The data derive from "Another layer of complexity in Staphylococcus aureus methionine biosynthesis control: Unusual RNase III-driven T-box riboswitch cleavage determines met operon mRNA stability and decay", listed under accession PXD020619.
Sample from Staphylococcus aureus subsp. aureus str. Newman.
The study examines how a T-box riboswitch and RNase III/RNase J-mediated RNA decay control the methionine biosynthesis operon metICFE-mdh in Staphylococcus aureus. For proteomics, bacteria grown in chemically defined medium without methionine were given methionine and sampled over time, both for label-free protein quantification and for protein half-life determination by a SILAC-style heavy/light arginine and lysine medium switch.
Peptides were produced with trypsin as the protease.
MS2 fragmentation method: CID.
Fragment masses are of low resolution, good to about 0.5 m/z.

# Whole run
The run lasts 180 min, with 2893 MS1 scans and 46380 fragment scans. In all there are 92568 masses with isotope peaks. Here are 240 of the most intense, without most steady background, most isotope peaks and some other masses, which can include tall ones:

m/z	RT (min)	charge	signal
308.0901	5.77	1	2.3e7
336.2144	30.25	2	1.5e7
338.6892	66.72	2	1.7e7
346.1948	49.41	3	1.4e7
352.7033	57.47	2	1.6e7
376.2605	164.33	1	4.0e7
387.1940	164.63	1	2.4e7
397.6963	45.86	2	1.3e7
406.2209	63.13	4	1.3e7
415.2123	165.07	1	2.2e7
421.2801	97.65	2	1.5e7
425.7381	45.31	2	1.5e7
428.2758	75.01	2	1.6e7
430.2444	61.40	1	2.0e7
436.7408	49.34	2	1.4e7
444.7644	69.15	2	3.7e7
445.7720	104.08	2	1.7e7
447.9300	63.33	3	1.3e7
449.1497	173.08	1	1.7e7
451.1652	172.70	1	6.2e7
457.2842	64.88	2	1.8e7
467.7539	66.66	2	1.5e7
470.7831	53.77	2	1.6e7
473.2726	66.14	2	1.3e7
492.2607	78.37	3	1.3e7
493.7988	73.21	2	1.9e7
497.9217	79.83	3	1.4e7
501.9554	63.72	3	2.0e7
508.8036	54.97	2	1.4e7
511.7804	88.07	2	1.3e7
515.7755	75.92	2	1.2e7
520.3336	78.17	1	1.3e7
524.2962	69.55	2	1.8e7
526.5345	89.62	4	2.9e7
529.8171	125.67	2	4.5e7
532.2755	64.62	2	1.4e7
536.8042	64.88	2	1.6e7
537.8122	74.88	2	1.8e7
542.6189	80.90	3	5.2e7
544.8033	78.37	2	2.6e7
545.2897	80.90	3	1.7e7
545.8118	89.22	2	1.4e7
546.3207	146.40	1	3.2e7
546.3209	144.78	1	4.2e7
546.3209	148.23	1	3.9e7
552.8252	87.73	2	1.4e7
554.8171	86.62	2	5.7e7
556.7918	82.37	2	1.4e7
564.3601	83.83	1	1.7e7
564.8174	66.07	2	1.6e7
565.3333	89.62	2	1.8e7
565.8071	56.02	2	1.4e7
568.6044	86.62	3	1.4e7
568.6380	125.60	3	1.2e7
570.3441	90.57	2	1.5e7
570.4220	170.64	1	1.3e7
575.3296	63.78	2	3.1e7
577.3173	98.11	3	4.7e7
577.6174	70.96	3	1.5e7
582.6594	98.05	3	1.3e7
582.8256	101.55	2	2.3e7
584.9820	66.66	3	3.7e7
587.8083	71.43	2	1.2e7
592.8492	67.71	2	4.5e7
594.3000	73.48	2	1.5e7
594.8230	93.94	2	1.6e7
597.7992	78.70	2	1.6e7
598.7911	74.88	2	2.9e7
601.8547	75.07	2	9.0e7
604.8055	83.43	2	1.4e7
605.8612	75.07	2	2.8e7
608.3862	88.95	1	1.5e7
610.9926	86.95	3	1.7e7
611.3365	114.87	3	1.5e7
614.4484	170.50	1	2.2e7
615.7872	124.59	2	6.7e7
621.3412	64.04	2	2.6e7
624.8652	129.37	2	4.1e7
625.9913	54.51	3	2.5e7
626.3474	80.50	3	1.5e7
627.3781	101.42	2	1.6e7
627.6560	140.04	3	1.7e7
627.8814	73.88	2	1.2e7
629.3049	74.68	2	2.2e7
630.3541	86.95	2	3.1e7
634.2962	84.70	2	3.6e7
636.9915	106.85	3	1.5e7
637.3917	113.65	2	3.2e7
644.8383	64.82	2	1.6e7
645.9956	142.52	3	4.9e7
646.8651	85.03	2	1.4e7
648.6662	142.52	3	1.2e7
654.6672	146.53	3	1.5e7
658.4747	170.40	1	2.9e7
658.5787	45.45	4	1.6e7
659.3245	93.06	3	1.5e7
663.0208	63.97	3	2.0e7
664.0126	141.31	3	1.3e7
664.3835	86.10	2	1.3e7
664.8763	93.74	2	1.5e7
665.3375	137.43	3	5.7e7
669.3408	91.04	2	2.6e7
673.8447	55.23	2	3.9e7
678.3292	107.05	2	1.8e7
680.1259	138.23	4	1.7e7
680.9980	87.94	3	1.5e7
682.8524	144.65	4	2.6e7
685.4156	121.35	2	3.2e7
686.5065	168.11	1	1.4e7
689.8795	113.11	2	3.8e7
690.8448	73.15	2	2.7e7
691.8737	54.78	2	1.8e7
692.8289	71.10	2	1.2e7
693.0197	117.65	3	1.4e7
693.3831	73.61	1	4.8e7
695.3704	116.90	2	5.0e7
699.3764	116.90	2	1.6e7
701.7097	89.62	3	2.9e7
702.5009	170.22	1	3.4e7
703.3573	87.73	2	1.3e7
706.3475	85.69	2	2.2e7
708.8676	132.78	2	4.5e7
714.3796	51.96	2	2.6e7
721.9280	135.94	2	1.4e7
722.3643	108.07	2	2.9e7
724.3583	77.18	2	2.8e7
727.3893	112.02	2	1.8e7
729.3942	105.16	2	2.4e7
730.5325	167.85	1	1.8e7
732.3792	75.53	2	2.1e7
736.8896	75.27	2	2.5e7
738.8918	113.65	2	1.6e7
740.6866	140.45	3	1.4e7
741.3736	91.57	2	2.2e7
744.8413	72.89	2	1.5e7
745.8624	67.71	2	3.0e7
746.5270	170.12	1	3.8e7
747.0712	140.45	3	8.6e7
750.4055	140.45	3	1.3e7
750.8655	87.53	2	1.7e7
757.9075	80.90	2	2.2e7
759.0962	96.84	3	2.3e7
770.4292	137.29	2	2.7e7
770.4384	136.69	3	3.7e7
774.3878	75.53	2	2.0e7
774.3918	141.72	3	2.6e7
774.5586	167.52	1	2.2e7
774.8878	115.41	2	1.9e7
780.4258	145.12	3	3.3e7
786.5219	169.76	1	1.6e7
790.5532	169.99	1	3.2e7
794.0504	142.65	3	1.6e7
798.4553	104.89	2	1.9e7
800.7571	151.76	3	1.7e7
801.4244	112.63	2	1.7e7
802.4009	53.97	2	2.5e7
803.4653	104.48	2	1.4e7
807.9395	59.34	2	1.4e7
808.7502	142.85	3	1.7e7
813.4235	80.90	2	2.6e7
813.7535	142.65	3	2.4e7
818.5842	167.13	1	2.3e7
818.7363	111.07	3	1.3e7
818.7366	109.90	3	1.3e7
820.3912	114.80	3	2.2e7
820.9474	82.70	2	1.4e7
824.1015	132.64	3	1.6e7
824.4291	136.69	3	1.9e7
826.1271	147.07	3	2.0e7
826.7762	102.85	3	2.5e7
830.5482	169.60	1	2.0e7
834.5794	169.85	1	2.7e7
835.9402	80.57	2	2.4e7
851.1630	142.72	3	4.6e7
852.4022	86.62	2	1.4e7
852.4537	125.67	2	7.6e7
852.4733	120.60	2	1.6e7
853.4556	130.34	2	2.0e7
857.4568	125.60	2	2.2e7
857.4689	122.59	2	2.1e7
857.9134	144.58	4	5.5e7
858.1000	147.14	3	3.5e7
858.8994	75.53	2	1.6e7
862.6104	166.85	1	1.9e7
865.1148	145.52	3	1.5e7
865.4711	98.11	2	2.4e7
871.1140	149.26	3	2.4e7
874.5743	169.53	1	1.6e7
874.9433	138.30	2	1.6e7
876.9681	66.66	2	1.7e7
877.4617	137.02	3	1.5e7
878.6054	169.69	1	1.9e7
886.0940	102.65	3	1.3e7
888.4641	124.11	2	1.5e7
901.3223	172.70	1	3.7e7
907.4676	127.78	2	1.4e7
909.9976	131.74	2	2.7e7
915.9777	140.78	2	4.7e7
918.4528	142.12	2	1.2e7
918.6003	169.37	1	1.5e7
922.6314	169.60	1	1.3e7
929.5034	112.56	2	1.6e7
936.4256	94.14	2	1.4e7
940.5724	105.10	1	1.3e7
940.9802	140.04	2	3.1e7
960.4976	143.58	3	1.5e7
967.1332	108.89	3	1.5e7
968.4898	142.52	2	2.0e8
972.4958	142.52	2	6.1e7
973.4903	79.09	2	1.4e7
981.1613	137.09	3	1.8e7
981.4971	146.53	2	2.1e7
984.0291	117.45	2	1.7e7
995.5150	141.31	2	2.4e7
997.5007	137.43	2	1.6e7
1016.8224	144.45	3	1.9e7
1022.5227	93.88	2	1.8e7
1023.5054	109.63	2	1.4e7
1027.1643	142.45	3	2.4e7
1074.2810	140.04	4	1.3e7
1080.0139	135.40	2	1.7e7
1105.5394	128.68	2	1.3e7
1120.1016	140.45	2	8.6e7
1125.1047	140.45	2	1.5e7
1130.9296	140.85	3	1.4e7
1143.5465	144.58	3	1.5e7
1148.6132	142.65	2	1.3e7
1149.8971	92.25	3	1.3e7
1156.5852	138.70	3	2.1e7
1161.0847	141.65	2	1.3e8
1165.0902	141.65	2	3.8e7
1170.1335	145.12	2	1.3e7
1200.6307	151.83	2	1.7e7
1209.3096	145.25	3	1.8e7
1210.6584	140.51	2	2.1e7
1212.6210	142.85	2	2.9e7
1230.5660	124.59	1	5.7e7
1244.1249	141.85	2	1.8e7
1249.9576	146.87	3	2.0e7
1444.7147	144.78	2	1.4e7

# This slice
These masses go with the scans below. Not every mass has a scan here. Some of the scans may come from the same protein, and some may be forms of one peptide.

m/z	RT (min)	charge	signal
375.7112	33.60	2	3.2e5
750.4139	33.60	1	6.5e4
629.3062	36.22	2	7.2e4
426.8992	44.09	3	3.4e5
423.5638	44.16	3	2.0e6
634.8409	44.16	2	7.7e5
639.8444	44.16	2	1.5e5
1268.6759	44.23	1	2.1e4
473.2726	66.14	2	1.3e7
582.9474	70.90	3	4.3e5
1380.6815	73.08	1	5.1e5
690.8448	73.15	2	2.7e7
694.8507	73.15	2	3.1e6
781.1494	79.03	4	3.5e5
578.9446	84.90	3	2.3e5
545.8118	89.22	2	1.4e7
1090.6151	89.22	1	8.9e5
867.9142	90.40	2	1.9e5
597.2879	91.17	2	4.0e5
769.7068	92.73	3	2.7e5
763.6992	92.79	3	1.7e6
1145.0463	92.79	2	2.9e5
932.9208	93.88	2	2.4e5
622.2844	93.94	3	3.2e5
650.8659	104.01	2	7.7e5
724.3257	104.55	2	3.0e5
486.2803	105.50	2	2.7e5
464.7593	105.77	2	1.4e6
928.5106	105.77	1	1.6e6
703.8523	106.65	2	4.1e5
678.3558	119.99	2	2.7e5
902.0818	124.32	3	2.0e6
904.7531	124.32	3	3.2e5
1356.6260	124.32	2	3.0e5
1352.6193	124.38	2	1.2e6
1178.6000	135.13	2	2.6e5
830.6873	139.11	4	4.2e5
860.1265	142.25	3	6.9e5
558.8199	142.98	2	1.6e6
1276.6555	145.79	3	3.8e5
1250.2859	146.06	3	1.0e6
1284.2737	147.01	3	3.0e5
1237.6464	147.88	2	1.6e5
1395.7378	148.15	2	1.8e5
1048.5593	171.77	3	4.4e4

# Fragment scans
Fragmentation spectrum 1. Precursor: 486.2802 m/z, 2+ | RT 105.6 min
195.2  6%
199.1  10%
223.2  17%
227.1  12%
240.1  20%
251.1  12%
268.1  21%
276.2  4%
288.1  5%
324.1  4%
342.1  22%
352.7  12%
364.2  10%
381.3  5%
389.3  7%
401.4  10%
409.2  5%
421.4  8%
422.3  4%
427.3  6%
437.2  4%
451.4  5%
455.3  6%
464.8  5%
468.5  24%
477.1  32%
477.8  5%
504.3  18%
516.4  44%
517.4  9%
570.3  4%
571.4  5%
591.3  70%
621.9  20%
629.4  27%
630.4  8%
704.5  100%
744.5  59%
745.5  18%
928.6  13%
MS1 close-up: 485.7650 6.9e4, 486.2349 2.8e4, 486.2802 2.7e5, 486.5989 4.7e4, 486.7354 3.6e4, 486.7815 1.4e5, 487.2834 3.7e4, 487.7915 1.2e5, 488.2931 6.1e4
Annotated peaks: a2 (240.1), b2-NH3 (251.1), b2 (268.1), y2 (276.2), y6++ (352.7), b3-NH3 (364.2), b3 (381.3), y3 (389.3), y7++ (409.2), b4-NH3 (451.4), prec-H2O++ (477.1), y4 (504.3), y5 (591.3), y6 (704.5)
Likeliest peptide: (+26)-QILSDLTR
ID confidence: 80%
From: Type VII secretion system extracellular protein A (esxA, P0C046), if the peptide is right

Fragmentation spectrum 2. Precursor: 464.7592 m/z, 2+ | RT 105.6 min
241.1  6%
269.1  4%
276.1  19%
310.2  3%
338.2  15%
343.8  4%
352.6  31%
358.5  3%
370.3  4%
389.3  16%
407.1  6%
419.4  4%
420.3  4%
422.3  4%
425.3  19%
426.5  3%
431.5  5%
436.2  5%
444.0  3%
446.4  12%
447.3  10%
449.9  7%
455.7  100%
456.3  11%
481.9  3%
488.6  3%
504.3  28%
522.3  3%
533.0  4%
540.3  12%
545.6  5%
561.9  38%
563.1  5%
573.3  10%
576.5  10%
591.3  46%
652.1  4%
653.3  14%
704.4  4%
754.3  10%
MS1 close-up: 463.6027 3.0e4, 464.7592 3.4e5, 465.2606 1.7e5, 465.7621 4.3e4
Annotated peaks: y2 (276.1), a3 (310.2), b3 (338.2), y6++ (352.6), y3 (389.3), b4-H2O (407.1), b4 (425.3), prec-H2O++ (455.7), y4 (504.3), b5-H2O (522.3), b5 (540.3), y5-H2O (573.3), y5 (591.3), b6 (653.3), y6 (704.4), b7 (754.3)
Likeliest peptide: (pyro)-QILSDLTR
ID confidence: 99%
From: Type VII secretion system extracellular protein A (esxA, P0C046)

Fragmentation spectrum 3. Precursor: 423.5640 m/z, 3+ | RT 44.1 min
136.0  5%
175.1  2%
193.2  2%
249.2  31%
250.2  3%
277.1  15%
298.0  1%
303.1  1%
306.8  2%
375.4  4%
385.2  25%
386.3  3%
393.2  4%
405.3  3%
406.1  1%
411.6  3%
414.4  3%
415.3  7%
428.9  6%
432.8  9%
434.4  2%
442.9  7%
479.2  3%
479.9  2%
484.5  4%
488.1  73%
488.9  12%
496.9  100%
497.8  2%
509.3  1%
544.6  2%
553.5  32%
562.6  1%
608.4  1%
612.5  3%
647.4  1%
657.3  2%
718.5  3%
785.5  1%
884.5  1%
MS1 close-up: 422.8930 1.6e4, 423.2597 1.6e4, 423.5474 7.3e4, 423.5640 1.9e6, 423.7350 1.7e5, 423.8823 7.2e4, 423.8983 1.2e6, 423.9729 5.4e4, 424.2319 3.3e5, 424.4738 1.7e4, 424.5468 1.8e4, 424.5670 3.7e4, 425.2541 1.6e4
Annotated peaks: y1 (175.1), y3++ (193.2), a2 (249.2), b2 (277.1), y5++ (306.8), y6++ (375.4), y3 (385.2), y3 M+1 (386.3), b6++ (393.2), b3 (405.3), y7++ (432.8), b7++ (442.9), y4 (484.5), y8-H2O++ (488.1), y8++ (496.9), y9++ (553.5), y5 (612.5), b5 (657.3), b6 (785.5), b7 (884.5)
Likeliest peptide: YLQDHQVPIR
ID confidence: 99%
From: Aconitate hydratase A (acnA, P63433)

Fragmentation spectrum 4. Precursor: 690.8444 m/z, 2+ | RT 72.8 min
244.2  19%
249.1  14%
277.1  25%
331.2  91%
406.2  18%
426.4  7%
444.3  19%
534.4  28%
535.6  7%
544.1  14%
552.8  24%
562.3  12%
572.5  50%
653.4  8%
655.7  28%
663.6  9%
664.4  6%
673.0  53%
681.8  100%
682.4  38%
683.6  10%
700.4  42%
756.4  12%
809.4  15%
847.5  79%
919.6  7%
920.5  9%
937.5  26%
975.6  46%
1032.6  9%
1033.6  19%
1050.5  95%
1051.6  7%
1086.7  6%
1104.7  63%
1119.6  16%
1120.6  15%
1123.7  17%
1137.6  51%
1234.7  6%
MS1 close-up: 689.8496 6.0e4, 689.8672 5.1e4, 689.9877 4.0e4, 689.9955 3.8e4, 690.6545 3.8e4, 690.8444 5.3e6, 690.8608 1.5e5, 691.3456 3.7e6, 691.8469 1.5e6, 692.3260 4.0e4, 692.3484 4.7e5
Annotated peaks: y2 (244.2), a2 (249.1), b2 (277.1), y3 (331.2), b3 (406.2), y4-H2O (426.4), y4 (444.3), b4 (534.4), y9++ (552.8), y5 (572.5), prec-H2O++ (681.8), y6 (700.4), b6 (809.4), y7 (847.5), b7-H2O (919.6), b7-NH3 (920.5), b7 (937.5), y8 (975.6), b8-H2O (1032.6), b8-NH3 (1033.6), b8 (1050.5), b8 M+1 (1051.6), y9-H2O (1086.7), y9 (1104.7), b9-H2O (1119.6), b9 (1137.6), b10 (1234.7)
Likeliest peptide: FEEQFQQLSPK
ID confidence: 99%
From: Type VII secretion system extracellular protein A (esxA, P0C046)

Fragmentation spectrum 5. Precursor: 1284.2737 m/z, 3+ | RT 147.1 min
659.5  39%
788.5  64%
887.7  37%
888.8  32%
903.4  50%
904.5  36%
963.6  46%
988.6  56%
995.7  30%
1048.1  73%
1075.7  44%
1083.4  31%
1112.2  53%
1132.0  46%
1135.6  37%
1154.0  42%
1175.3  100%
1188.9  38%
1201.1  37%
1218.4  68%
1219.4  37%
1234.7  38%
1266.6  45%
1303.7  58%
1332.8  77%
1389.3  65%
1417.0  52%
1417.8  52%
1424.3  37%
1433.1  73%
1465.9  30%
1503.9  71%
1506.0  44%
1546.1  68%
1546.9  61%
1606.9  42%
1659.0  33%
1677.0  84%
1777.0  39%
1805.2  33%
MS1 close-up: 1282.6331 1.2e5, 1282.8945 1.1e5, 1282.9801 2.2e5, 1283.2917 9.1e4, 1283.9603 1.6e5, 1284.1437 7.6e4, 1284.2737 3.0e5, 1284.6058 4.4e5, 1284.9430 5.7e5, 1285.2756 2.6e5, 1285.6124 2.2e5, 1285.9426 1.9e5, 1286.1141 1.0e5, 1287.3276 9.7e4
Annotated peaks: y7 (659.5), y8 or b6 (788.5), y9 (887.7), b7 (903.4), b7 M+1 (904.5), y10 (988.6), y11 (1075.7), b19++ (1154.0), y12 (1188.9), b20++ (1218.4), y13 (1303.7), y14 (1417.0), y14 M+1 (1417.8), y27-H2O++ (1465.9), b12 (1503.9), y15 (1546.1), y15 M+1 (1546.9), y16 (1659.0)
Likeliest peptide: (pyro)-QNHMFFDVEKEDPNYTDVIELDLSTVEASLSGPK
ID confidence: 90%
From: Aconitate hydratase A (acnA, P63433)

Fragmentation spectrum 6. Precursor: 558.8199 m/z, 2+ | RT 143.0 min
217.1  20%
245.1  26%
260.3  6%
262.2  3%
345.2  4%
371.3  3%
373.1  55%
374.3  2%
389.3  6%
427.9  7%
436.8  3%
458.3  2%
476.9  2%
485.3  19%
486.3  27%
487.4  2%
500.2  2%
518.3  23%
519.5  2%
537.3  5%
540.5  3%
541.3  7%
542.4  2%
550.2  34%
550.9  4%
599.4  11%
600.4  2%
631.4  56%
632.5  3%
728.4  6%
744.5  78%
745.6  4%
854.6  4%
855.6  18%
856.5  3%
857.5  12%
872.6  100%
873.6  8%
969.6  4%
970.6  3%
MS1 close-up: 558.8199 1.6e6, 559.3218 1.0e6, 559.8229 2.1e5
Annotated peaks: nothing assigned
Likeliest peptide: not identified

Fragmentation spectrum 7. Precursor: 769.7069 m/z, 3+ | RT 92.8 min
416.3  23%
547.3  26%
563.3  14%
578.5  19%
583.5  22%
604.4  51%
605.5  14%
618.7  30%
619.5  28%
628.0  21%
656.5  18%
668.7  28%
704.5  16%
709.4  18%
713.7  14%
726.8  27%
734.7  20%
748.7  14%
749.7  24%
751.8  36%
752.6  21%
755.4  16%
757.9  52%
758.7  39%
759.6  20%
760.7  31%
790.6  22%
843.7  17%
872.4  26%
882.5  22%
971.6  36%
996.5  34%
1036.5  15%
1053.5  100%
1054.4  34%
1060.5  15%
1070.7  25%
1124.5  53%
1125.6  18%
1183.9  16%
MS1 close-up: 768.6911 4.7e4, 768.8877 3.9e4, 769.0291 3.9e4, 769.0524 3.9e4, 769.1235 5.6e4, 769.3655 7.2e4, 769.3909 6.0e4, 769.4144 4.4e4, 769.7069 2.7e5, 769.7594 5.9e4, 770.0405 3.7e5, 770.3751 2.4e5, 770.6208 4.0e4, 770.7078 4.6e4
Annotated peaks: y4 (416.3), y5 (547.3), b11-H2O++ (583.5), y6 (604.4), y6 M+1 (605.5), b12++ (628.0), b13++ (656.5), b14-H2O++ (704.5), b14++ (713.7), b16-H2O++ (843.7), y8 (882.5), b9 (971.6), y9 (996.5), y10-NH3 (1036.5), y10 (1053.5), y10 M+1 (1054.4), b10 (1070.7), y11 (1124.5), y11 M+1 (1125.6), b11 (1183.9)
Likeliest peptide: YK(+8)EDGTGLVVLAGNDYGMGSSR(+10)
ID confidence: 99%
From: Aconitate hydratase A (acnA, P63433)

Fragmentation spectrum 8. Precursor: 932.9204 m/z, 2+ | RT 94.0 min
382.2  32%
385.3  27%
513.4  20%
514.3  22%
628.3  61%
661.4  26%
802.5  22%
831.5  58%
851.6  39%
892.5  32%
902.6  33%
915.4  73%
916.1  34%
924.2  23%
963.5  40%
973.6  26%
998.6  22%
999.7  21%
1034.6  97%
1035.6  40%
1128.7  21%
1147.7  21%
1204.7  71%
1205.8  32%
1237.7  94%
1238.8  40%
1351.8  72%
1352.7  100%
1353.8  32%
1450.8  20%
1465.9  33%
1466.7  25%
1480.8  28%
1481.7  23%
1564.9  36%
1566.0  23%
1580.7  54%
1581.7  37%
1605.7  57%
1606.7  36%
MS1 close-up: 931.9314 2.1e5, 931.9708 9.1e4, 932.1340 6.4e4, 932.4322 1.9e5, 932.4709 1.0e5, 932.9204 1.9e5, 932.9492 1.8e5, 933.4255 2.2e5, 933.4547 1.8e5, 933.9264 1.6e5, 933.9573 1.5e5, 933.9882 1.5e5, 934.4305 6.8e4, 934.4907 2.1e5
Annotated peaks: b3-H2O (382.2), b4 (513.4), b5 (628.3), y6 (802.5), prec-H2O++ (924.2), b10-NH3 (1147.7), y10 (1237.7), y10 M+1 (1238.8), y11 (1352.7), y11 M+1 (1353.8), y12 (1465.9), y12 M+1 (1466.7), y13 (1580.7), y13 M+1 (1581.7), b13 (1605.7), b13 M+1 (1606.7)
Likeliest peptide: HFDLN(deam)GQSYTYYDLK
ID confidence: 85%
From: Aconitate hydratase A (acnA, P63433)

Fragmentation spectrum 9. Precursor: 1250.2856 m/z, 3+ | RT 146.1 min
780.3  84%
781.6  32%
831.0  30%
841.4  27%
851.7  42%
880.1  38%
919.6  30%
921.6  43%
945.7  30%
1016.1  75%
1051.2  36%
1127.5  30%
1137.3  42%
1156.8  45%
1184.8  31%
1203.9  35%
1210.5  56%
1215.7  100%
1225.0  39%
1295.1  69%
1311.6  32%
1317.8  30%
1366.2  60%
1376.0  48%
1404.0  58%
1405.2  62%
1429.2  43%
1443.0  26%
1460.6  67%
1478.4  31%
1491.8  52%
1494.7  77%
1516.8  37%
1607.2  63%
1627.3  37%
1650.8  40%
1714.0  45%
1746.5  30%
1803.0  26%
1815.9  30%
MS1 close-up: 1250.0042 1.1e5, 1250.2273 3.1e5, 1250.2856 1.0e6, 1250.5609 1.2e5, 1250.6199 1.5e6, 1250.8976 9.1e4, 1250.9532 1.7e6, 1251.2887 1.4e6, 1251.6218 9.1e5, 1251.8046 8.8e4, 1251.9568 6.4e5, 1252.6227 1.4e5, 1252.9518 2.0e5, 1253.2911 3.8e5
Annotated peaks: nothing assigned
Likeliest peptide: unassigned

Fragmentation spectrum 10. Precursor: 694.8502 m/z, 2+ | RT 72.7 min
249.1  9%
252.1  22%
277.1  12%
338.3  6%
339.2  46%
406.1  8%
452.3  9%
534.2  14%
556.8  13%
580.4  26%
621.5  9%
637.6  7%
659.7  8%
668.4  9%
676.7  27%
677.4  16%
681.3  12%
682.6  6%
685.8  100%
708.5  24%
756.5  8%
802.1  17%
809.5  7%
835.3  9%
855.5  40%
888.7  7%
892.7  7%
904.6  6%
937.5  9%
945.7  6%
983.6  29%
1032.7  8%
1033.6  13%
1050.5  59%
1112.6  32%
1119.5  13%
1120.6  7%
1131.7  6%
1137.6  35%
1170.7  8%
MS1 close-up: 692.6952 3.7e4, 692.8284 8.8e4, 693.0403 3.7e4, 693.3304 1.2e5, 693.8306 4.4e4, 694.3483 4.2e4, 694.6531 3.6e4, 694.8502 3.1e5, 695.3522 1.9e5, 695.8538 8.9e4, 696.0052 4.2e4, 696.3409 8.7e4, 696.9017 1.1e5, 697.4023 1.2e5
Relative to scan 4, this peptide measures about 8.01 Da heavier. Shared peaks include that scan's b2, b3, b4, b6, b7, b8 and b9. Moved by the same mass: scan 4's y2 to 252.1, y3 to 339.2, y4 to 452.3, y5 to 580.4, y6 to 708.5.
Annotated peaks: a2 (249.1), y2 (252.1), b2 (277.1), y3 (339.2), b3 (406.1), y4 (452.3), b4 (534.2), y9++ (556.8), y5 (580.4), y10++ (621.5), b5 (681.3), prec-H2O++ (685.8), y6 (708.5), b6 (809.5), y7 (855.5), b7 (937.5), y8 (983.6), b8-NH3 (1033.6), b8 (1050.5), y9 (1112.6), b9-H2O (1119.5), b9 (1137.6)
Likeliest peptide: FEEQFQQLSPK(+8)
ID confidence: 99%
From: Type VII secretion system extracellular protein A (esxA, P0C046)

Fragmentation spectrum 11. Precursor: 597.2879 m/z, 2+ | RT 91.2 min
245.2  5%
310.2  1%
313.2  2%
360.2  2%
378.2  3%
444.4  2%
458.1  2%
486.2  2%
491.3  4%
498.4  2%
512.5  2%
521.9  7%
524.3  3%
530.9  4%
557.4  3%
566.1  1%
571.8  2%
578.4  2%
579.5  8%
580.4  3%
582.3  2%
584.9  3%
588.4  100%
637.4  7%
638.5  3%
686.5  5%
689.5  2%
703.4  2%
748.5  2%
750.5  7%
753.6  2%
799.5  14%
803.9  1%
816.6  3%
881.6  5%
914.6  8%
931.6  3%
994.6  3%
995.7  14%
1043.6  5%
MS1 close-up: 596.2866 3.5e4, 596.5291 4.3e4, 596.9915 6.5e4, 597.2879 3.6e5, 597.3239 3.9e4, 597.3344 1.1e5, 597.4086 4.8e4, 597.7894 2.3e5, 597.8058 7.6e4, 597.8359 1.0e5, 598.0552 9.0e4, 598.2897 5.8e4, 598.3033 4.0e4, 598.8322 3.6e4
Annotated peaks: y2-H2O (245.2), b3 (313.2), y3 (378.2), y4 (491.3), y9-H2O++ (524.3), b9++ (530.9), prec-H2O++ (588.4), b6-NH3 (686.5), b7-NH3 (799.5), b7 (816.6), y7 (881.6), b8-NH3 (914.6), b8 (931.6), y8 (994.6), b9-NH3 (1043.6)
Likeliest peptide: QAIKDFLDED
ID confidence: 99%
From: Regulatory protein MsrR (msrR, Q931S1)

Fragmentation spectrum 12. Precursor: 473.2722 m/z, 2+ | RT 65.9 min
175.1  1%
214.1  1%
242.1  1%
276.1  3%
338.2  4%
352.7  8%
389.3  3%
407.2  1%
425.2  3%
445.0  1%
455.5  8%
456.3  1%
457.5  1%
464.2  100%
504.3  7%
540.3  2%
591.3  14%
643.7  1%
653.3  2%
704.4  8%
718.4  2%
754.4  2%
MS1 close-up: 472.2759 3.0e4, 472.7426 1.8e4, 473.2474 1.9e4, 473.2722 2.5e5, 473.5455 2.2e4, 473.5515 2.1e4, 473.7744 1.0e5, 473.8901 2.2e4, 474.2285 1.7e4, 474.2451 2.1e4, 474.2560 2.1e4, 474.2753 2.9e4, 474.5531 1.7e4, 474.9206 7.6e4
Compared with scan 2, the neutral mass is about 17.03 Da heavier. Shared peaks include that scan's y2, y3, y4, y5, y6 and y6++.
Annotated peaks: y1 (175.1), y2 (276.1), b3-NH3 (338.2), y6++ (352.7), y3 (389.3), b4-NH3 (425.2), prec-H2O++ (464.2), y4 (504.3), y5 (591.3), b6-NH3 (653.3), y6 (704.4)
Likeliest peptide: QILSDLTR
ID confidence: 99%
From: Type VII secretion system extracellular protein A (esxA, P0C046)

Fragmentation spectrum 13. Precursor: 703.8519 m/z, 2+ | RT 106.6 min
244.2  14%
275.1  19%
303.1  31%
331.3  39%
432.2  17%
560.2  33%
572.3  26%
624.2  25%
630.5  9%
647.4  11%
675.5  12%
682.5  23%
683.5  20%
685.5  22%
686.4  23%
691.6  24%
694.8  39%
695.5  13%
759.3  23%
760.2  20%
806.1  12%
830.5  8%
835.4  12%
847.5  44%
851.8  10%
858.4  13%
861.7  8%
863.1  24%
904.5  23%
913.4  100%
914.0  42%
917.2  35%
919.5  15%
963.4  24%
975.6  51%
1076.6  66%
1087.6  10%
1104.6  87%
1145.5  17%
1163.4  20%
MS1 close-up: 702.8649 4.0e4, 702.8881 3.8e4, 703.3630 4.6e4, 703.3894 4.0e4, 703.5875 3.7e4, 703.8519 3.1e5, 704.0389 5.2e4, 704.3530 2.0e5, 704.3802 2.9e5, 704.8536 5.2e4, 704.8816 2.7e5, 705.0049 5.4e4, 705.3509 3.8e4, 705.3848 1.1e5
Relative to scan 4, this peptide measures about 26.02 Da heavier. The peaks in common include scan 4's y2, y3, y5, y7, y8 and y9. Shifted by that mass: scan 4's b2 to 303.1, b3 to 432.2, b4 to 560.2, b6 to 835.4, b7 to 963.4.
Annotated peaks: y2 (244.2), a2 (275.1), b2 (303.1), y3 (331.3), b3 (432.2), b4 (560.2), y5 (572.3), y6-H2O (682.5), prec-H2O++ (694.8), y7-NH3 (830.5), b6 (835.4), y7 (847.5), b7 (963.4), y8 (975.6), b8 (1076.6), y9-NH3 (1087.6), y9 (1104.6), b9-H2O (1145.5)
Likeliest peptide: (+26)-FEEQFQQLSPK
ID confidence: 80%
From: Type VII secretion system extracellular protein A (esxA, P0C046), if the peptide is right

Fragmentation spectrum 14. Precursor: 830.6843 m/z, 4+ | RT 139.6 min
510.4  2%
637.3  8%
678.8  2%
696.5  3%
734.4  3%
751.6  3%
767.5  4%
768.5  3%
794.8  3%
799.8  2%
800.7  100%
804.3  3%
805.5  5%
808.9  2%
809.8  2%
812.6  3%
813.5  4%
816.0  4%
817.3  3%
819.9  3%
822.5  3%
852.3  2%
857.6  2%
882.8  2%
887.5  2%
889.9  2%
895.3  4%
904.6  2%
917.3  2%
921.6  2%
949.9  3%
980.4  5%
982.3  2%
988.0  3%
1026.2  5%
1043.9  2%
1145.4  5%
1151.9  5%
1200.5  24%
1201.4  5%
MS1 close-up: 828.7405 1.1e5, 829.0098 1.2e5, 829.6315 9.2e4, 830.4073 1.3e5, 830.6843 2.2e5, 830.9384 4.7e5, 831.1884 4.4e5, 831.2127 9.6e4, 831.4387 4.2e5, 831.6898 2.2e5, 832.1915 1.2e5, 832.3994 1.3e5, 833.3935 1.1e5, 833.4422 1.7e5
Annotated peaks: b5 (637.3), y6 (696.5), b6-NH3 (734.4), b6 (751.6), y7 (767.5), y22+++ (800.7), b7-NH3 (805.5), b7 (822.5), b8 (921.6), y21++ (1151.9), y22++ (1200.5)
Likeliest peptide: (+26)-AFDNYNAVPPATGIVHQVNLEYLASVVHVR
ID confidence: 35%
From: Aconitate hydratase A (acnA, P63433), if the peptide is right

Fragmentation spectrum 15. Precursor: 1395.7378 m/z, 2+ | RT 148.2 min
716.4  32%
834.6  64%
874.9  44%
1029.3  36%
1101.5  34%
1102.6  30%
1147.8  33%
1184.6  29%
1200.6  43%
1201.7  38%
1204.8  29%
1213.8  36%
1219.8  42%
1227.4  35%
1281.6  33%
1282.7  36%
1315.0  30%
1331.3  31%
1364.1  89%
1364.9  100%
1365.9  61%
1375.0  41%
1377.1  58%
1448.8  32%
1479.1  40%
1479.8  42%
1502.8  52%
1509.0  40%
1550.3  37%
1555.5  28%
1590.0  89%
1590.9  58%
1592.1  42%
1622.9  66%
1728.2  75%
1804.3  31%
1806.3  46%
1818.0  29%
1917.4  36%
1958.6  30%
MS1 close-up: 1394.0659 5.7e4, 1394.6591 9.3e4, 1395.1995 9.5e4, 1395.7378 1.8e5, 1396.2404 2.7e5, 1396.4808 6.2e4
Annotated peaks: y8 (834.6), b9 (1101.5), b9 M+1 (1102.6), y11 (1147.8), b10 (1200.6), b10 M+1 (1201.7), y15 (1590.0), y15 M+1 (1590.9)
Likeliest peptide: LPQQYNEIDVLITDAIESPGVFSIK selected as M+1
ID confidence: 55%
From: GCN5-related N-acetyltransferase (NWMN_2157, A0A0H3K9Y0), if the peptide is right

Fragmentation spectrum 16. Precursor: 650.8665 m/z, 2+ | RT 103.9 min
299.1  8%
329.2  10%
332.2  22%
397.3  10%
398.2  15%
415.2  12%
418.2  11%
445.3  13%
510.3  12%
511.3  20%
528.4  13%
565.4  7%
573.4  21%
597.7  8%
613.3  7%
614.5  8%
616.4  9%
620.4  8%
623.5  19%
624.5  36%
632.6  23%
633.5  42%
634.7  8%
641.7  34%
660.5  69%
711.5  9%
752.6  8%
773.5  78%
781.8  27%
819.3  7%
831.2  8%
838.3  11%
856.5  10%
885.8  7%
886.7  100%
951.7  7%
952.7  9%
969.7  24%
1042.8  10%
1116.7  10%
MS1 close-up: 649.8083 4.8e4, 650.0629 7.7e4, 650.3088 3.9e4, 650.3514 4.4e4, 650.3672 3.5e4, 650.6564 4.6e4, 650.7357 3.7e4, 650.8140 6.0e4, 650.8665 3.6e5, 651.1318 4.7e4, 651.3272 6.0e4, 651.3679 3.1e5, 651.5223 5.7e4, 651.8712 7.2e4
Annotated peaks: b4-NH3 (299.1), y2 (332.2), b5-H2O (397.3), b5-NH3 (398.2), b5 (415.2), y3 (445.3), b6-H2O (510.3), b6-NH3 (511.3), b6 (528.4), y10++ (565.4), y4 (573.4), b7-H2O (623.5), b7-NH3 (624.5), prec-H2O++ (641.7), y5 (660.5), b8-NH3 (711.5), y6 (773.5), b9 (856.5), y7 (886.7), b10-H2O (951.7), b10-NH3 (952.7), b10 (969.7), y9 (1042.8), b11 (1116.7)
Likeliest peptide: GNSGVILSQLFR(+10)
ID confidence: 99%
From: Uncharacterized protein SAV1226 (SAV1226, Q99UP2)

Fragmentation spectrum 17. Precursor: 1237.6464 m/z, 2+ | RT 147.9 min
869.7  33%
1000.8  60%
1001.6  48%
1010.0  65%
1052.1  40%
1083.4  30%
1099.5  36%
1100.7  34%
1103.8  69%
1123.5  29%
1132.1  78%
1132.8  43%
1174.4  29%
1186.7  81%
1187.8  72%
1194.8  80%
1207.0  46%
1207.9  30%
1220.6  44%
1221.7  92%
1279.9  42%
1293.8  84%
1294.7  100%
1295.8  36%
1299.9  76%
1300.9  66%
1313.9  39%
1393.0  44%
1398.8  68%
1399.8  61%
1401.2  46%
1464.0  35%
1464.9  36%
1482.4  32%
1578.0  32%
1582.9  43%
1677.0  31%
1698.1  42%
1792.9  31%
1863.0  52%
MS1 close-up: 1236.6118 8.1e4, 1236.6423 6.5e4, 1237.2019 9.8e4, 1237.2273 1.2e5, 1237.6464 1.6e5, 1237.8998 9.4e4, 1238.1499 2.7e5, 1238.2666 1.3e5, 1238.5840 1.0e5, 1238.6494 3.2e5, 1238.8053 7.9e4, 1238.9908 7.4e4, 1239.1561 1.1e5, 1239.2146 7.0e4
Annotated peaks: y8 (1000.8), y9 (1099.5), y20-NH3++ (1123.5), y10 (1186.7), y10 M+1 (1187.8), y11 (1299.9), y11 M+1 (1300.9), y12 (1398.8), y12 M+1 (1399.8)
Likeliest peptide: VIGPFVADNYVLSVDTFETLFK
ID confidence: 90%
From: GCN5-related N-acetyltransferase (NWMN_2157, A0A0H3K9Y0)

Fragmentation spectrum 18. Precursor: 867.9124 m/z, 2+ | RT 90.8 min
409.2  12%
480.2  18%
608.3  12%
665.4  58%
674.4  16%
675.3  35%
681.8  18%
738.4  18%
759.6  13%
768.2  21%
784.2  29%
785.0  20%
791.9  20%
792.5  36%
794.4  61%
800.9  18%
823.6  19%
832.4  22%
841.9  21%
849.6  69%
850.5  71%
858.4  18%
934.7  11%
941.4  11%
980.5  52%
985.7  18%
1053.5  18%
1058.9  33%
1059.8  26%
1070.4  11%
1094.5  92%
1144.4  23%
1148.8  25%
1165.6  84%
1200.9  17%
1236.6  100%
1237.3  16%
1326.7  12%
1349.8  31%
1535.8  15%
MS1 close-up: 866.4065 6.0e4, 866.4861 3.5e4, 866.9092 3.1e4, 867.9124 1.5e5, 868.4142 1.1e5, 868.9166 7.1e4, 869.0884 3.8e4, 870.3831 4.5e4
Annotated peaks: y3 (409.2), y4 (480.2), y5 (608.3), y6 (665.4), y12++ (675.3), b8-NH3 (738.4), y14-H2O++ (759.6), y7 (794.4), y15-H2O++ (823.6), y15++ (832.4), b9 (941.4), y8 (980.5), b10-NH3 (1053.5), b10 (1070.4), y9 (1094.5), y10 (1165.6), y11 (1236.6), b13 (1326.7), y12 (1349.8), y14 (1535.8)
Likeliest peptide: AQGEIAANWEGQAFSR
ID confidence: 99%
From: Type VII secretion system extracellular protein A (esxA, P0C046)

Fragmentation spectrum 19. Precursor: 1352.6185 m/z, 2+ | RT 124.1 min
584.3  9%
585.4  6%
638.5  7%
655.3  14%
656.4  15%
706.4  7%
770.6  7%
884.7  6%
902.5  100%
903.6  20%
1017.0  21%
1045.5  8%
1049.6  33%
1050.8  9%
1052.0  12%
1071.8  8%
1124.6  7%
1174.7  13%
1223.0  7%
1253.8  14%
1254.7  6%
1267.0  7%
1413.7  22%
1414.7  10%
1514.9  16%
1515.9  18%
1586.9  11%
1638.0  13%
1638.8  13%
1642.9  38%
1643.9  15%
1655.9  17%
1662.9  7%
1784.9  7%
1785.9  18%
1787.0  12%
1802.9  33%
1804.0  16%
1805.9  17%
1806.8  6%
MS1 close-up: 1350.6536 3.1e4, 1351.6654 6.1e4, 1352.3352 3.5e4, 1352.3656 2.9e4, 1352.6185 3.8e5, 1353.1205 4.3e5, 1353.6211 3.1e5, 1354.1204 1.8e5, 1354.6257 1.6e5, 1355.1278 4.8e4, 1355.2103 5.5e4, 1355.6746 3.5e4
Annotated peaks: b6-H2O (584.3), b7-H2O (655.3), b7-NH3 (656.4), y6 (706.4), b8 (770.6), y8-H2O (884.7), y8 (902.5), y18++ (1017.0), b10-NH3 (1045.5), y9 (1049.6), y9 M+1 (1050.8), y19++ (1052.0), y21++ (1174.7), y11 (1253.8), y11 M+1 (1254.7), y23++ (1267.0), y12 (1413.7), y12 M+1 (1414.7), y13 (1514.9), y13 M+1 (1515.9), y15 (1642.9), y15 M+1 (1643.9), b16 (1655.9), b17-H2O (1784.9), b17-NH3 (1785.9), b17-NH3 M+1 (1787.0), b17 (1802.9), b17 M+1 (1804.0), y16 (1805.9), y16 M+1 (1806.8)
Likeliest peptide: ATIANMAPEYGATC(cam)GFFPVDDESLK
ID confidence: 99%
From: Aconitate hydratase A (acnA, P63433)

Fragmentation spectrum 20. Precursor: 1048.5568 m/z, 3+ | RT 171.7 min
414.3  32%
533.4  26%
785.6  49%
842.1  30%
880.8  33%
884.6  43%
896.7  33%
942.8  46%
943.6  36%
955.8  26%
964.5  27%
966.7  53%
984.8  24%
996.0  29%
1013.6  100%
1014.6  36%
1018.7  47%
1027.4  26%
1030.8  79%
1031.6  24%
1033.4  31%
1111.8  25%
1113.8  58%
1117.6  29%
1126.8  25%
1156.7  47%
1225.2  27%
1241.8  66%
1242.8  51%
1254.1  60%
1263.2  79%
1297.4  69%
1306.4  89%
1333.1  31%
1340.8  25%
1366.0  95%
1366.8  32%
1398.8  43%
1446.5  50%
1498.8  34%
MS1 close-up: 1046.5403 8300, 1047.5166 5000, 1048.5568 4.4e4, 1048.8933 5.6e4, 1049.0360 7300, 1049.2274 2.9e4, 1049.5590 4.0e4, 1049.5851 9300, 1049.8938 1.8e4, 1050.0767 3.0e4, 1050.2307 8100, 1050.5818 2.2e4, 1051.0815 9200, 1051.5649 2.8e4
Annotated peaks: y4 (414.3), b5 (533.4), y15++ or y7 (785.6), y16++ (842.1), y9 (1013.6), y9 M+1 (1014.6), y10 (1126.8), b11 (1156.7), y11 (1241.8), y11 M+1 (1242.8), y24++ (1263.2), y25++ (1306.4), y12 (1340.8), b26++ (1366.0), y14 (1498.8)
Likeliest peptide: ANYLASPQLVVAYALAGTVDIDLQNEPIGK
ID confidence: 90%
From: Aconitate hydratase A (acnA, P63433)

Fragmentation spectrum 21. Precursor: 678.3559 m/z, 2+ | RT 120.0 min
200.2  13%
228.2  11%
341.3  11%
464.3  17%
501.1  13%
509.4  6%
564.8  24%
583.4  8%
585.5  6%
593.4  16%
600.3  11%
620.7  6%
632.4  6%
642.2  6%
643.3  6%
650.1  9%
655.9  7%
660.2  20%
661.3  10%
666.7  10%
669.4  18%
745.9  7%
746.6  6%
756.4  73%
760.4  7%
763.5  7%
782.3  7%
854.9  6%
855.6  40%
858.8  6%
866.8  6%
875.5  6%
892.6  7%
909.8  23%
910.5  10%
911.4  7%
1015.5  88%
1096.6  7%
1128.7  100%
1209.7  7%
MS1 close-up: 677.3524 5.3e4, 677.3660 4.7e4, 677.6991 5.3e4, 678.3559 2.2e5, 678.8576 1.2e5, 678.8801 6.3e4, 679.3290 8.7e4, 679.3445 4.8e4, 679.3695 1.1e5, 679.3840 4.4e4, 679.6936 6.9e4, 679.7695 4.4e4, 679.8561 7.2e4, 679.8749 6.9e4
Annotated peaks: a2 (200.2), b2 (228.2), b3 (341.3), y4 (464.3), b4 (501.1), y9++ (564.8), y5 (593.4), b5 (600.3), prec-H2O++ (669.4), y6 (756.4), b6 (763.5), y7 (855.6), b7-NH3 (875.5), b7 (892.6), y8 (1015.5), b9 (1096.6), y9 (1128.7), b10 (1209.7)
Likeliest peptide: (cam)-GLLC(cam)VYEGFLK
ID confidence: 55%
From: Uncharacterized protein SAV1226 (SAV1226, Q99UP2), if the peptide is right

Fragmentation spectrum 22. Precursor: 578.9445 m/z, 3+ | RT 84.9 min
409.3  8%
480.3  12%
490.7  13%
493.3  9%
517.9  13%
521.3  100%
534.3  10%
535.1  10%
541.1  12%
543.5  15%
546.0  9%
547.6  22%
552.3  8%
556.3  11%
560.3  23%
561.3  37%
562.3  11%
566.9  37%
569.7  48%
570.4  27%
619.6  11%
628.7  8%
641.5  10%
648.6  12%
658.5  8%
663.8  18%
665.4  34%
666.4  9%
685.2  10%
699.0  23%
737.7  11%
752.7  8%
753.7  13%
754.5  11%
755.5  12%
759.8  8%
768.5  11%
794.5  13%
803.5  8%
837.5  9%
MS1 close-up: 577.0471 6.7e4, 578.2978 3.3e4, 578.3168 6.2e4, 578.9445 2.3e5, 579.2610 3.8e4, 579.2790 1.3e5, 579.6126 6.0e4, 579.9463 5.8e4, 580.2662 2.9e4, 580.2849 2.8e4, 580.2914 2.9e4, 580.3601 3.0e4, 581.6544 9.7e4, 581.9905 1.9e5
Same neutral mass as scan 18, at another charge, but 6 min earlier. The peaks in common include scan 18's y3, y4, y6 and y7.
Annotated peaks: y3 (409.3), y4 (480.3), y8++ (490.7), b6-H2O (552.3), b6 (570.4), b13++ (663.8), y6 (665.4), y6 M+1 (666.4), b8 (755.5), y14++ (768.5), y7 (794.5)
Likeliest peptide: AQGEIAANWEGQAFSR
ID confidence: 99%
From: Type VII secretion system extracellular protein A (esxA, P0C046)

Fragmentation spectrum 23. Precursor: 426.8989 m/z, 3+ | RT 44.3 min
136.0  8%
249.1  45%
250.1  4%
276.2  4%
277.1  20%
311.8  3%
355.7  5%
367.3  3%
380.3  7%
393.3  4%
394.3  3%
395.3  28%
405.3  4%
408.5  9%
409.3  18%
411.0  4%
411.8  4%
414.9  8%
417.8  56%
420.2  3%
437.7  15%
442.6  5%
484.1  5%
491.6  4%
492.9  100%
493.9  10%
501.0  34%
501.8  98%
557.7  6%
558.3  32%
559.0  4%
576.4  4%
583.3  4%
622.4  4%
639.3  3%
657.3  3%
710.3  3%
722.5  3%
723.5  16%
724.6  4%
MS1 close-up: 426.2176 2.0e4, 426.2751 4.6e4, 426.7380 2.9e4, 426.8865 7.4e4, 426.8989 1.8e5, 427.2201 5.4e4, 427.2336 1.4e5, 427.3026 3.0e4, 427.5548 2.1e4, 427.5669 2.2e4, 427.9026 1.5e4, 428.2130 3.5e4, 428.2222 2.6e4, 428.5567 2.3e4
Relative to scan 3, this peptide measures about 10.00 Da heavier. The peaks in common include that scan's b2, b3, b5 and b6++. Moved by the same mass, divided by the ion's charge: scan 3's y3 to 395.3, y5 to 622.4, y5++ to 311.8, y6++ to 380.3, y7++ to 437.7.
Annotated peaks: a2 (249.1), b2 (277.1), y5++ (311.8), y6++ (380.3), b6++ (393.3), y3 (395.3), b3 (405.3), y7++ (437.7), y8-H2O++ (492.9), y8++ (501.8), y9++ (558.3), y5 (622.4), b5-H2O (639.3), b5 (657.3)
Likeliest peptide: YLQDHQVPIR(+10)
ID confidence: 99%
From: Aconitate hydratase A (acnA, P63433)

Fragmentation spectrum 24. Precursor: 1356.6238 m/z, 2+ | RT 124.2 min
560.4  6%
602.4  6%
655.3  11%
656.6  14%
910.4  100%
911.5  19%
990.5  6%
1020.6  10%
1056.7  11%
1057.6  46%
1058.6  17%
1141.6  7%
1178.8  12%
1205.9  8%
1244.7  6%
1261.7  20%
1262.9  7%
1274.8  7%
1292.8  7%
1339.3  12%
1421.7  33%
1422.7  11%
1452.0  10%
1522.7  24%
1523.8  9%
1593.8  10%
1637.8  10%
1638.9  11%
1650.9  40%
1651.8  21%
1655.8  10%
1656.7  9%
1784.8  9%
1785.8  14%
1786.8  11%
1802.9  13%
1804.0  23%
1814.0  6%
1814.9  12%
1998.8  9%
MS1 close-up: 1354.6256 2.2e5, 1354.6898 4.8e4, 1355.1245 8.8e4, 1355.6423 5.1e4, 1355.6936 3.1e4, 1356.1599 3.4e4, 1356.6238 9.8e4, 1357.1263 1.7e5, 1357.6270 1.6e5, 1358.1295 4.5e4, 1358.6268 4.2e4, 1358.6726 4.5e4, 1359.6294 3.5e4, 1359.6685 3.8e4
Compared with scan 19, this peptide measures about 8.01 Da heavier. Recurring here: scan 19's b16 and b17. Moved by the same mass: scan 19's y8 to 910.4, y9 to 1057.6, y11 to 1261.7, y12 to 1421.7, y13 to 1522.7.
Annotated peaks: b6 (602.4), b7-H2O (655.3), y8 (910.4), y8 M+1 (911.5), y18++ (1020.6), y9 (1057.6), y9 M+1 (1058.6), y21++ (1178.8), y11-NH3 (1244.7), y11 (1261.7), y11 M+1 (1262.9), b13-NH3 (1274.8), y12 (1421.7), y12 M+1 (1422.7), y13 (1522.7), y13 M+1 (1523.8), y14 (1593.8), b16-H2O (1637.8), b16-H2O M+1 (1638.9), y15 (1650.9), y15 M+1 (1651.8), b16 (1655.8), b16 M+1 (1656.7), b17-H2O (1784.8), b17-NH3 (1785.8), b17-NH3 M+1 (1786.8), b17 (1802.9), y16 (1814.0), b19 (1998.8)
Likeliest peptide: ATIANMAPEYGATC(cam)GFFPVDDESLK(+8)
ID confidence: 99%
From: Aconitate hydratase A (acnA, P63433)

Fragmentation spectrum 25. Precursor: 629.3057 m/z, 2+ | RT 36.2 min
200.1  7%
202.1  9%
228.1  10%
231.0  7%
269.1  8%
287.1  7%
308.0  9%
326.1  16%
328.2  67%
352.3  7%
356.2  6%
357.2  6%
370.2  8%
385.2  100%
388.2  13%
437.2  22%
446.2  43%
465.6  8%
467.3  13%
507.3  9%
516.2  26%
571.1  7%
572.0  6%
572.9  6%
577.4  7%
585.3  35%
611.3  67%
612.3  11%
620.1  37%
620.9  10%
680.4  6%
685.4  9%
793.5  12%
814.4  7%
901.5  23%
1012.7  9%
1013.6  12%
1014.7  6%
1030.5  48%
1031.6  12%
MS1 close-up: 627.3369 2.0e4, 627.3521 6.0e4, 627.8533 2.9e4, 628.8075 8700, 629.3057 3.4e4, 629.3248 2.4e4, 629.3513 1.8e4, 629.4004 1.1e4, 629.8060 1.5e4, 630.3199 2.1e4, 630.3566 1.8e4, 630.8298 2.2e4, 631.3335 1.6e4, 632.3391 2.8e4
Annotated peaks: a2 (200.1), b2 (228.1), y3 (356.2), y9++ (516.2), prec-H2O++ (620.1), y6 (685.4), y7 (814.4), y8 (901.5), y9-NH3 (1013.6), y9-NH3 M+1 (1014.7), y9 (1030.5), y9 M+1 (1031.6)
Likeliest peptide: NIESESEINSK(+8)
ID confidence: 99%
From: Uncharacterized protein SAV1226 (SAV1226, Q99UP2)

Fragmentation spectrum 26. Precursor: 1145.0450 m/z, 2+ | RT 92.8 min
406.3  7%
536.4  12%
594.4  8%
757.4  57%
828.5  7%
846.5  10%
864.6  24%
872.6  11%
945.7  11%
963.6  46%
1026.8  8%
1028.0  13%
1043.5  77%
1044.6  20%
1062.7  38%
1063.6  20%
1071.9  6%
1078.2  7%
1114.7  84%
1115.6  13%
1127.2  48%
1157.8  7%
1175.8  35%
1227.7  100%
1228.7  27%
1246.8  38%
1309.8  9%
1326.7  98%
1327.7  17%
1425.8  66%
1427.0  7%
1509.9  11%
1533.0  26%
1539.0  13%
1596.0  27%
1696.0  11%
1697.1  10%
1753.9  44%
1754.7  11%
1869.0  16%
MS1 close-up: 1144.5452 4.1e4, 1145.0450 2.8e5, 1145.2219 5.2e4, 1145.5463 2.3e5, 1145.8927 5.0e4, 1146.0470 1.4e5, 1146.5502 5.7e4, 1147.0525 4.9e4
Annotated peaks: y4 (406.3), b4 (536.4), y6 (594.4), y7 (757.4), b8-H2O (846.5), b8 (864.6), y8 (872.6), b9-H2O (945.7), b9 (963.6), y10 (1043.5), b10 (1062.7), b10 M+1 (1063.6), y11 (1114.7), y11 M+1 (1115.6), b11-H2O (1157.8), b11 (1175.8), y12 (1227.7), y12 M+1 (1228.7), b12 (1246.8), y13-NH3 (1309.8), y13 (1326.7), y13 M+1 (1327.7), y14 (1425.8), y14 M+1 (1427.0), b15 (1533.0), y15 (1539.0), y16 (1596.0), b16 (1696.0), y18 (1753.9), y18 M+1 (1754.7), y19 (1869.0)
Likeliest peptide: YKEDGTGLVVLAGNDYGMGSSR
ID confidence: 99%
From: Aconitate hydratase A (acnA, P63433)

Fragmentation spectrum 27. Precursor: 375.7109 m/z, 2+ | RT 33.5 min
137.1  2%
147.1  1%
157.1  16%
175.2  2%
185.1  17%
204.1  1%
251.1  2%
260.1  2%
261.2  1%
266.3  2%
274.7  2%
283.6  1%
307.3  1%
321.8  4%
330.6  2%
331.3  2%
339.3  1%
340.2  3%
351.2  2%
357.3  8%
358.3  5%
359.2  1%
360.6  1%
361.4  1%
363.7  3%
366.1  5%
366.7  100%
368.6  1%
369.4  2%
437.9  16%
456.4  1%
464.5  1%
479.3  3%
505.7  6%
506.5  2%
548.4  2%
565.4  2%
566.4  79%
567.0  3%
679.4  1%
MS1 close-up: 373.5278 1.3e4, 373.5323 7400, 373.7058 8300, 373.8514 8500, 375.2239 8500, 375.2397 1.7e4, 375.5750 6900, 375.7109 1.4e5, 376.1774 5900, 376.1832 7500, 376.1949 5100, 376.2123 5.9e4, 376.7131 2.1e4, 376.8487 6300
Annotated peaks: a2 (157.1), b2 (185.1), y6++ (340.2), y3 (351.2), prec-H2O++ (366.7), y4 (479.3), y5-H2O (548.4), y5 (566.4)
Likeliest peptide: ALSQFGK
ID confidence: 99%
From: Aconitate hydratase A (acnA, P63433)

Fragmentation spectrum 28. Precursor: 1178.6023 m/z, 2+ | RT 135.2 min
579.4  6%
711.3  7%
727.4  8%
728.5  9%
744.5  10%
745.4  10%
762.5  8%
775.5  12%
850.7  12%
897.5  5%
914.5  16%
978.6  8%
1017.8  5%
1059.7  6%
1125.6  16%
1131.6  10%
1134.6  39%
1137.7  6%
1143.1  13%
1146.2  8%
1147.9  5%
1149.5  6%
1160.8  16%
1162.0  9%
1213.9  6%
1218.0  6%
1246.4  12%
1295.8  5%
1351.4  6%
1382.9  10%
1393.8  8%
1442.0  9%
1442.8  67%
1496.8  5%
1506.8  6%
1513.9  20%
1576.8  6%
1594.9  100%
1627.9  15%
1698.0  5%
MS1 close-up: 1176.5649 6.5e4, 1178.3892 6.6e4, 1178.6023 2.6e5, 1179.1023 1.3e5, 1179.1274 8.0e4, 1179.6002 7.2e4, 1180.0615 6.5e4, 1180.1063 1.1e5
Annotated peaks: y5 (579.4), b7-H2O (744.5), b7-NH3 (745.4), b7 (762.5), y8 (850.7), y9 (978.6), y20-H2O++ (1059.7), y10 (1125.6), b12-H2O (1213.9), y12 (1295.8), y13 (1382.9), b14 (1506.8), y15-H2O (1576.8), y15 (1594.9)
Likeliest peptide: GYVNTNIPDSGIFQTGLSFGIR
ID confidence: 90%
From: Regulatory protein MsrR (msrR, Q931S1)

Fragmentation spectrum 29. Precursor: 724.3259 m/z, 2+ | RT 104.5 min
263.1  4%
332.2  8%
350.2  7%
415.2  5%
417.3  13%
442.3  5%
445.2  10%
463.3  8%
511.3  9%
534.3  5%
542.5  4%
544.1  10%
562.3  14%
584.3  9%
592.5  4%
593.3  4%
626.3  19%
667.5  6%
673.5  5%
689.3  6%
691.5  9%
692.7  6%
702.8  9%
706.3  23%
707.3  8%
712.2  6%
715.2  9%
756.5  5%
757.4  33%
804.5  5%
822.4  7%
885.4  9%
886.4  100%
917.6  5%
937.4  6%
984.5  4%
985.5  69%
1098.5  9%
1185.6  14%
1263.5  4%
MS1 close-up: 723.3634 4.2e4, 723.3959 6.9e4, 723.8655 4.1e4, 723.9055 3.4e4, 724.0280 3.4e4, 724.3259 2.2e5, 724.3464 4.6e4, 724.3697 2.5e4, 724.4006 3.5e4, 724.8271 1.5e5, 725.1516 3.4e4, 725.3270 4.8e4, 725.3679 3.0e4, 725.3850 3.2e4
Annotated peaks: b2 (263.1), b3-H2O (332.2), b3 (350.2), b4-H2O (445.2), b4 (463.3), y3 (511.3), a5 (534.3), b5 (562.3), y9-H2O++ (584.3), y9++ (593.3), y4 (626.3), b6 (691.5), prec-H2O++ (715.2), y5 (757.4), b7-H2O (804.5), b7 (822.4), y6 (886.4), b8 (937.4), y7 (985.5), y8 (1098.5), y9 (1185.6), b10 (1263.5)
Likeliest peptide: FDSLVEMDYYR(+10)
ID confidence: 99%
From: Aconitate hydratase A (acnA, P63433)

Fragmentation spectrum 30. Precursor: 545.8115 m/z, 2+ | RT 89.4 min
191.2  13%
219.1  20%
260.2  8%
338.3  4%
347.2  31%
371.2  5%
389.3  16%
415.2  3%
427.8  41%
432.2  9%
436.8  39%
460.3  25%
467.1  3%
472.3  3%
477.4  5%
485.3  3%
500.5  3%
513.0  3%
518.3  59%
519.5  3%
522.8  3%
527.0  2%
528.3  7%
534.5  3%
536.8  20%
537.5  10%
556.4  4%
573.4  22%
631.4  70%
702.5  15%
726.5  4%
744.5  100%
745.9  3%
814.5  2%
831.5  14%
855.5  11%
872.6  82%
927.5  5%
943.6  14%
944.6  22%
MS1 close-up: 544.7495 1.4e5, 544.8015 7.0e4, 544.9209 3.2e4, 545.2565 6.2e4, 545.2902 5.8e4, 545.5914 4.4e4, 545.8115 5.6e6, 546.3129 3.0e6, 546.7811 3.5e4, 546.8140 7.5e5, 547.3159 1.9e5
Annotated peaks: a2 (191.2), b2 (219.1), y2 (260.2), b3 (347.2), y3-H2O (371.2), y3 (389.3), y7-H2O++ (427.8), a4 (432.2), y7++ (436.8), b4 (460.3), y8++ (472.3), y4 (518.3), prec-H2O++ (536.8), b5-NH3 (556.4), b5 (573.4), y5 (631.4), b6 (702.5), y6-H2O (726.5), y6 (744.5), b7-NH3 (814.5), b7 (831.5), y7-NH3 (855.5), y7 (872.6), b8-NH3 (927.5), y8 (943.6), b8 (944.6)
Likeliest peptide: FAQLLEEIK
ID confidence: 99%
From: Type VII secretion system extracellular protein A (esxA, P0C046)

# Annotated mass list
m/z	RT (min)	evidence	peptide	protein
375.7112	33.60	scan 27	ALSQFGK	acnA
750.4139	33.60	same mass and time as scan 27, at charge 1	ALSQFGK	acnA
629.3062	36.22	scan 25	NIESESEINSK(+8)	SAV1226
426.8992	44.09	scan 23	YLQDHQVPIR(+10)	acnA
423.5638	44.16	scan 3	YLQDHQVPIR	acnA
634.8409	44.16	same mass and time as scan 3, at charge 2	YLQDHQVPIR	acnA
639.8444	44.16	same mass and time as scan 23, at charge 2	YLQDHQVPIR(+10)	acnA
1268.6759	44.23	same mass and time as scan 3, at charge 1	YLQDHQVPIR	acnA
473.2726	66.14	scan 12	QILSDLTR	esxA
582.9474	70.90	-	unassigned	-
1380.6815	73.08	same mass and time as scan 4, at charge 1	FEEQFQQLSPK	esxA
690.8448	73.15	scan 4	FEEQFQQLSPK	esxA
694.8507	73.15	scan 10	FEEQFQQLSPK(+8)	esxA
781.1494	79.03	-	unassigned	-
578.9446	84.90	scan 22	AQGEIAANWEGQAFSR	esxA
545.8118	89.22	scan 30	FAQLLEEIK	esxA
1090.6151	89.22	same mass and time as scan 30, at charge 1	FAQLLEEIK	esxA
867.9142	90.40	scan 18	AQGEIAANWEGQAFSR	esxA
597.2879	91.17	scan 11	QAIKDFLDED	msrR
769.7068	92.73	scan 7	YK(+8)EDGTGLVVLAGNDYGMGSSR(+10)	acnA
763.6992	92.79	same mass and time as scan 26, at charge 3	YKEDGTGLVVLAGNDYGMGSSR	acnA
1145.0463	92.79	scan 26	YKEDGTGLVVLAGNDYGMGSSR	acnA
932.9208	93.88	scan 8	HFDLN(deam)GQSYTYYDLK	acnA
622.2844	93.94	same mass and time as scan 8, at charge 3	HFDLN(deam)GQSYTYYDLK	acnA
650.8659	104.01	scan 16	GNSGVILSQLFR(+10)	SAV1226
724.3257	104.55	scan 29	FDSLVEMDYYR(+10)	acnA
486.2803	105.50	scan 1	(+26)-QILSDLTR (uncertain)	esxA, if the peptide is right
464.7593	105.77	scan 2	(pyro)-QILSDLTR	esxA
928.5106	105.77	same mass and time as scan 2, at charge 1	(pyro)-QILSDLTR	esxA
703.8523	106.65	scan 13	(+26)-FEEQFQQLSPK (uncertain)	esxA, if the peptide is right
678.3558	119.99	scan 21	(cam)-GLLC(cam)VYEGFLK (uncertain)	SAV1226, if the peptide is right
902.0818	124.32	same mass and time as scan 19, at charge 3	ATIANMAPEYGATC(cam)GFFPVDDESLK	acnA
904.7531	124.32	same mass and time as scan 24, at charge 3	ATIANMAPEYGATC(cam)GFFPVDDESLK(+8)	acnA
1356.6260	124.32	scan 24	ATIANMAPEYGATC(cam)GFFPVDDESLK(+8)	acnA
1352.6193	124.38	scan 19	ATIANMAPEYGATC(cam)GFFPVDDESLK	acnA
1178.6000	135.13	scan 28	GYVNTNIPDSGIFQTGLSFGIR	msrR
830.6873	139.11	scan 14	(+26)-AFDNYNAVPPATGIVHQVNLEYLASVVHVR (only a guess)	acnA, if the peptide is right
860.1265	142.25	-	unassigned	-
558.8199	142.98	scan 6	unassigned	-
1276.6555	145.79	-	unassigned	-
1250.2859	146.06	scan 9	unassigned	-
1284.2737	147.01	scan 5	(pyro)-QNHMFFDVEKEDPNYTDVIELDLSTVEASLSGPK	acnA
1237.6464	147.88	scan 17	VIGPFVADNYVLSVDTFETLFK	GCN5-related N-acetyltransferase (A0A0H3K9Y0)
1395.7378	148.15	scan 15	LPQQYNEIDVLITDAIESPGVFSIK selected as M+1 (uncertain)	GCN5-related N-acetyltransferase (A0A0H3K9Y0), if the peptide is right
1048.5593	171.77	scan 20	ANYLASPQLVVAYALAGTVDIDLQNEPIGK	acnA

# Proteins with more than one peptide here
- Scans 2, 4, 10, 12, 18, 22 and 30: 4 peptides of Type VII secretion system extracellular protein A (esxA, P0C046). These scans cover residues 27-61 and 65-73 of its 97 residues. Scans 1 and 13 may belong here too.
- Scans 3, 5, 7, 8, 19, 20, 23, 24, 26, 27 and 29: 8 peptides of Aconitate hydratase A (acnA, P63433). These scans cover residues 12-26, 66-72, 301-325, 346-379, 554-583, 701-710, 766-787 and 876-886 of its 901 residues. Scan 14 may belong here too.
- Scans 11 and 28: 2 peptides of Regulatory protein MsrR (msrR, Q931S1). These scans cover residues 260-281 and 318-327 of its 327 residues.
- Scans 16 and 25: 2 peptides of Uncharacterized protein SAV1226 (SAV1226, Q99UP2). These scans cover residues 81-92 and 97-107 of its 548 residues. Scan 21 may belong here too.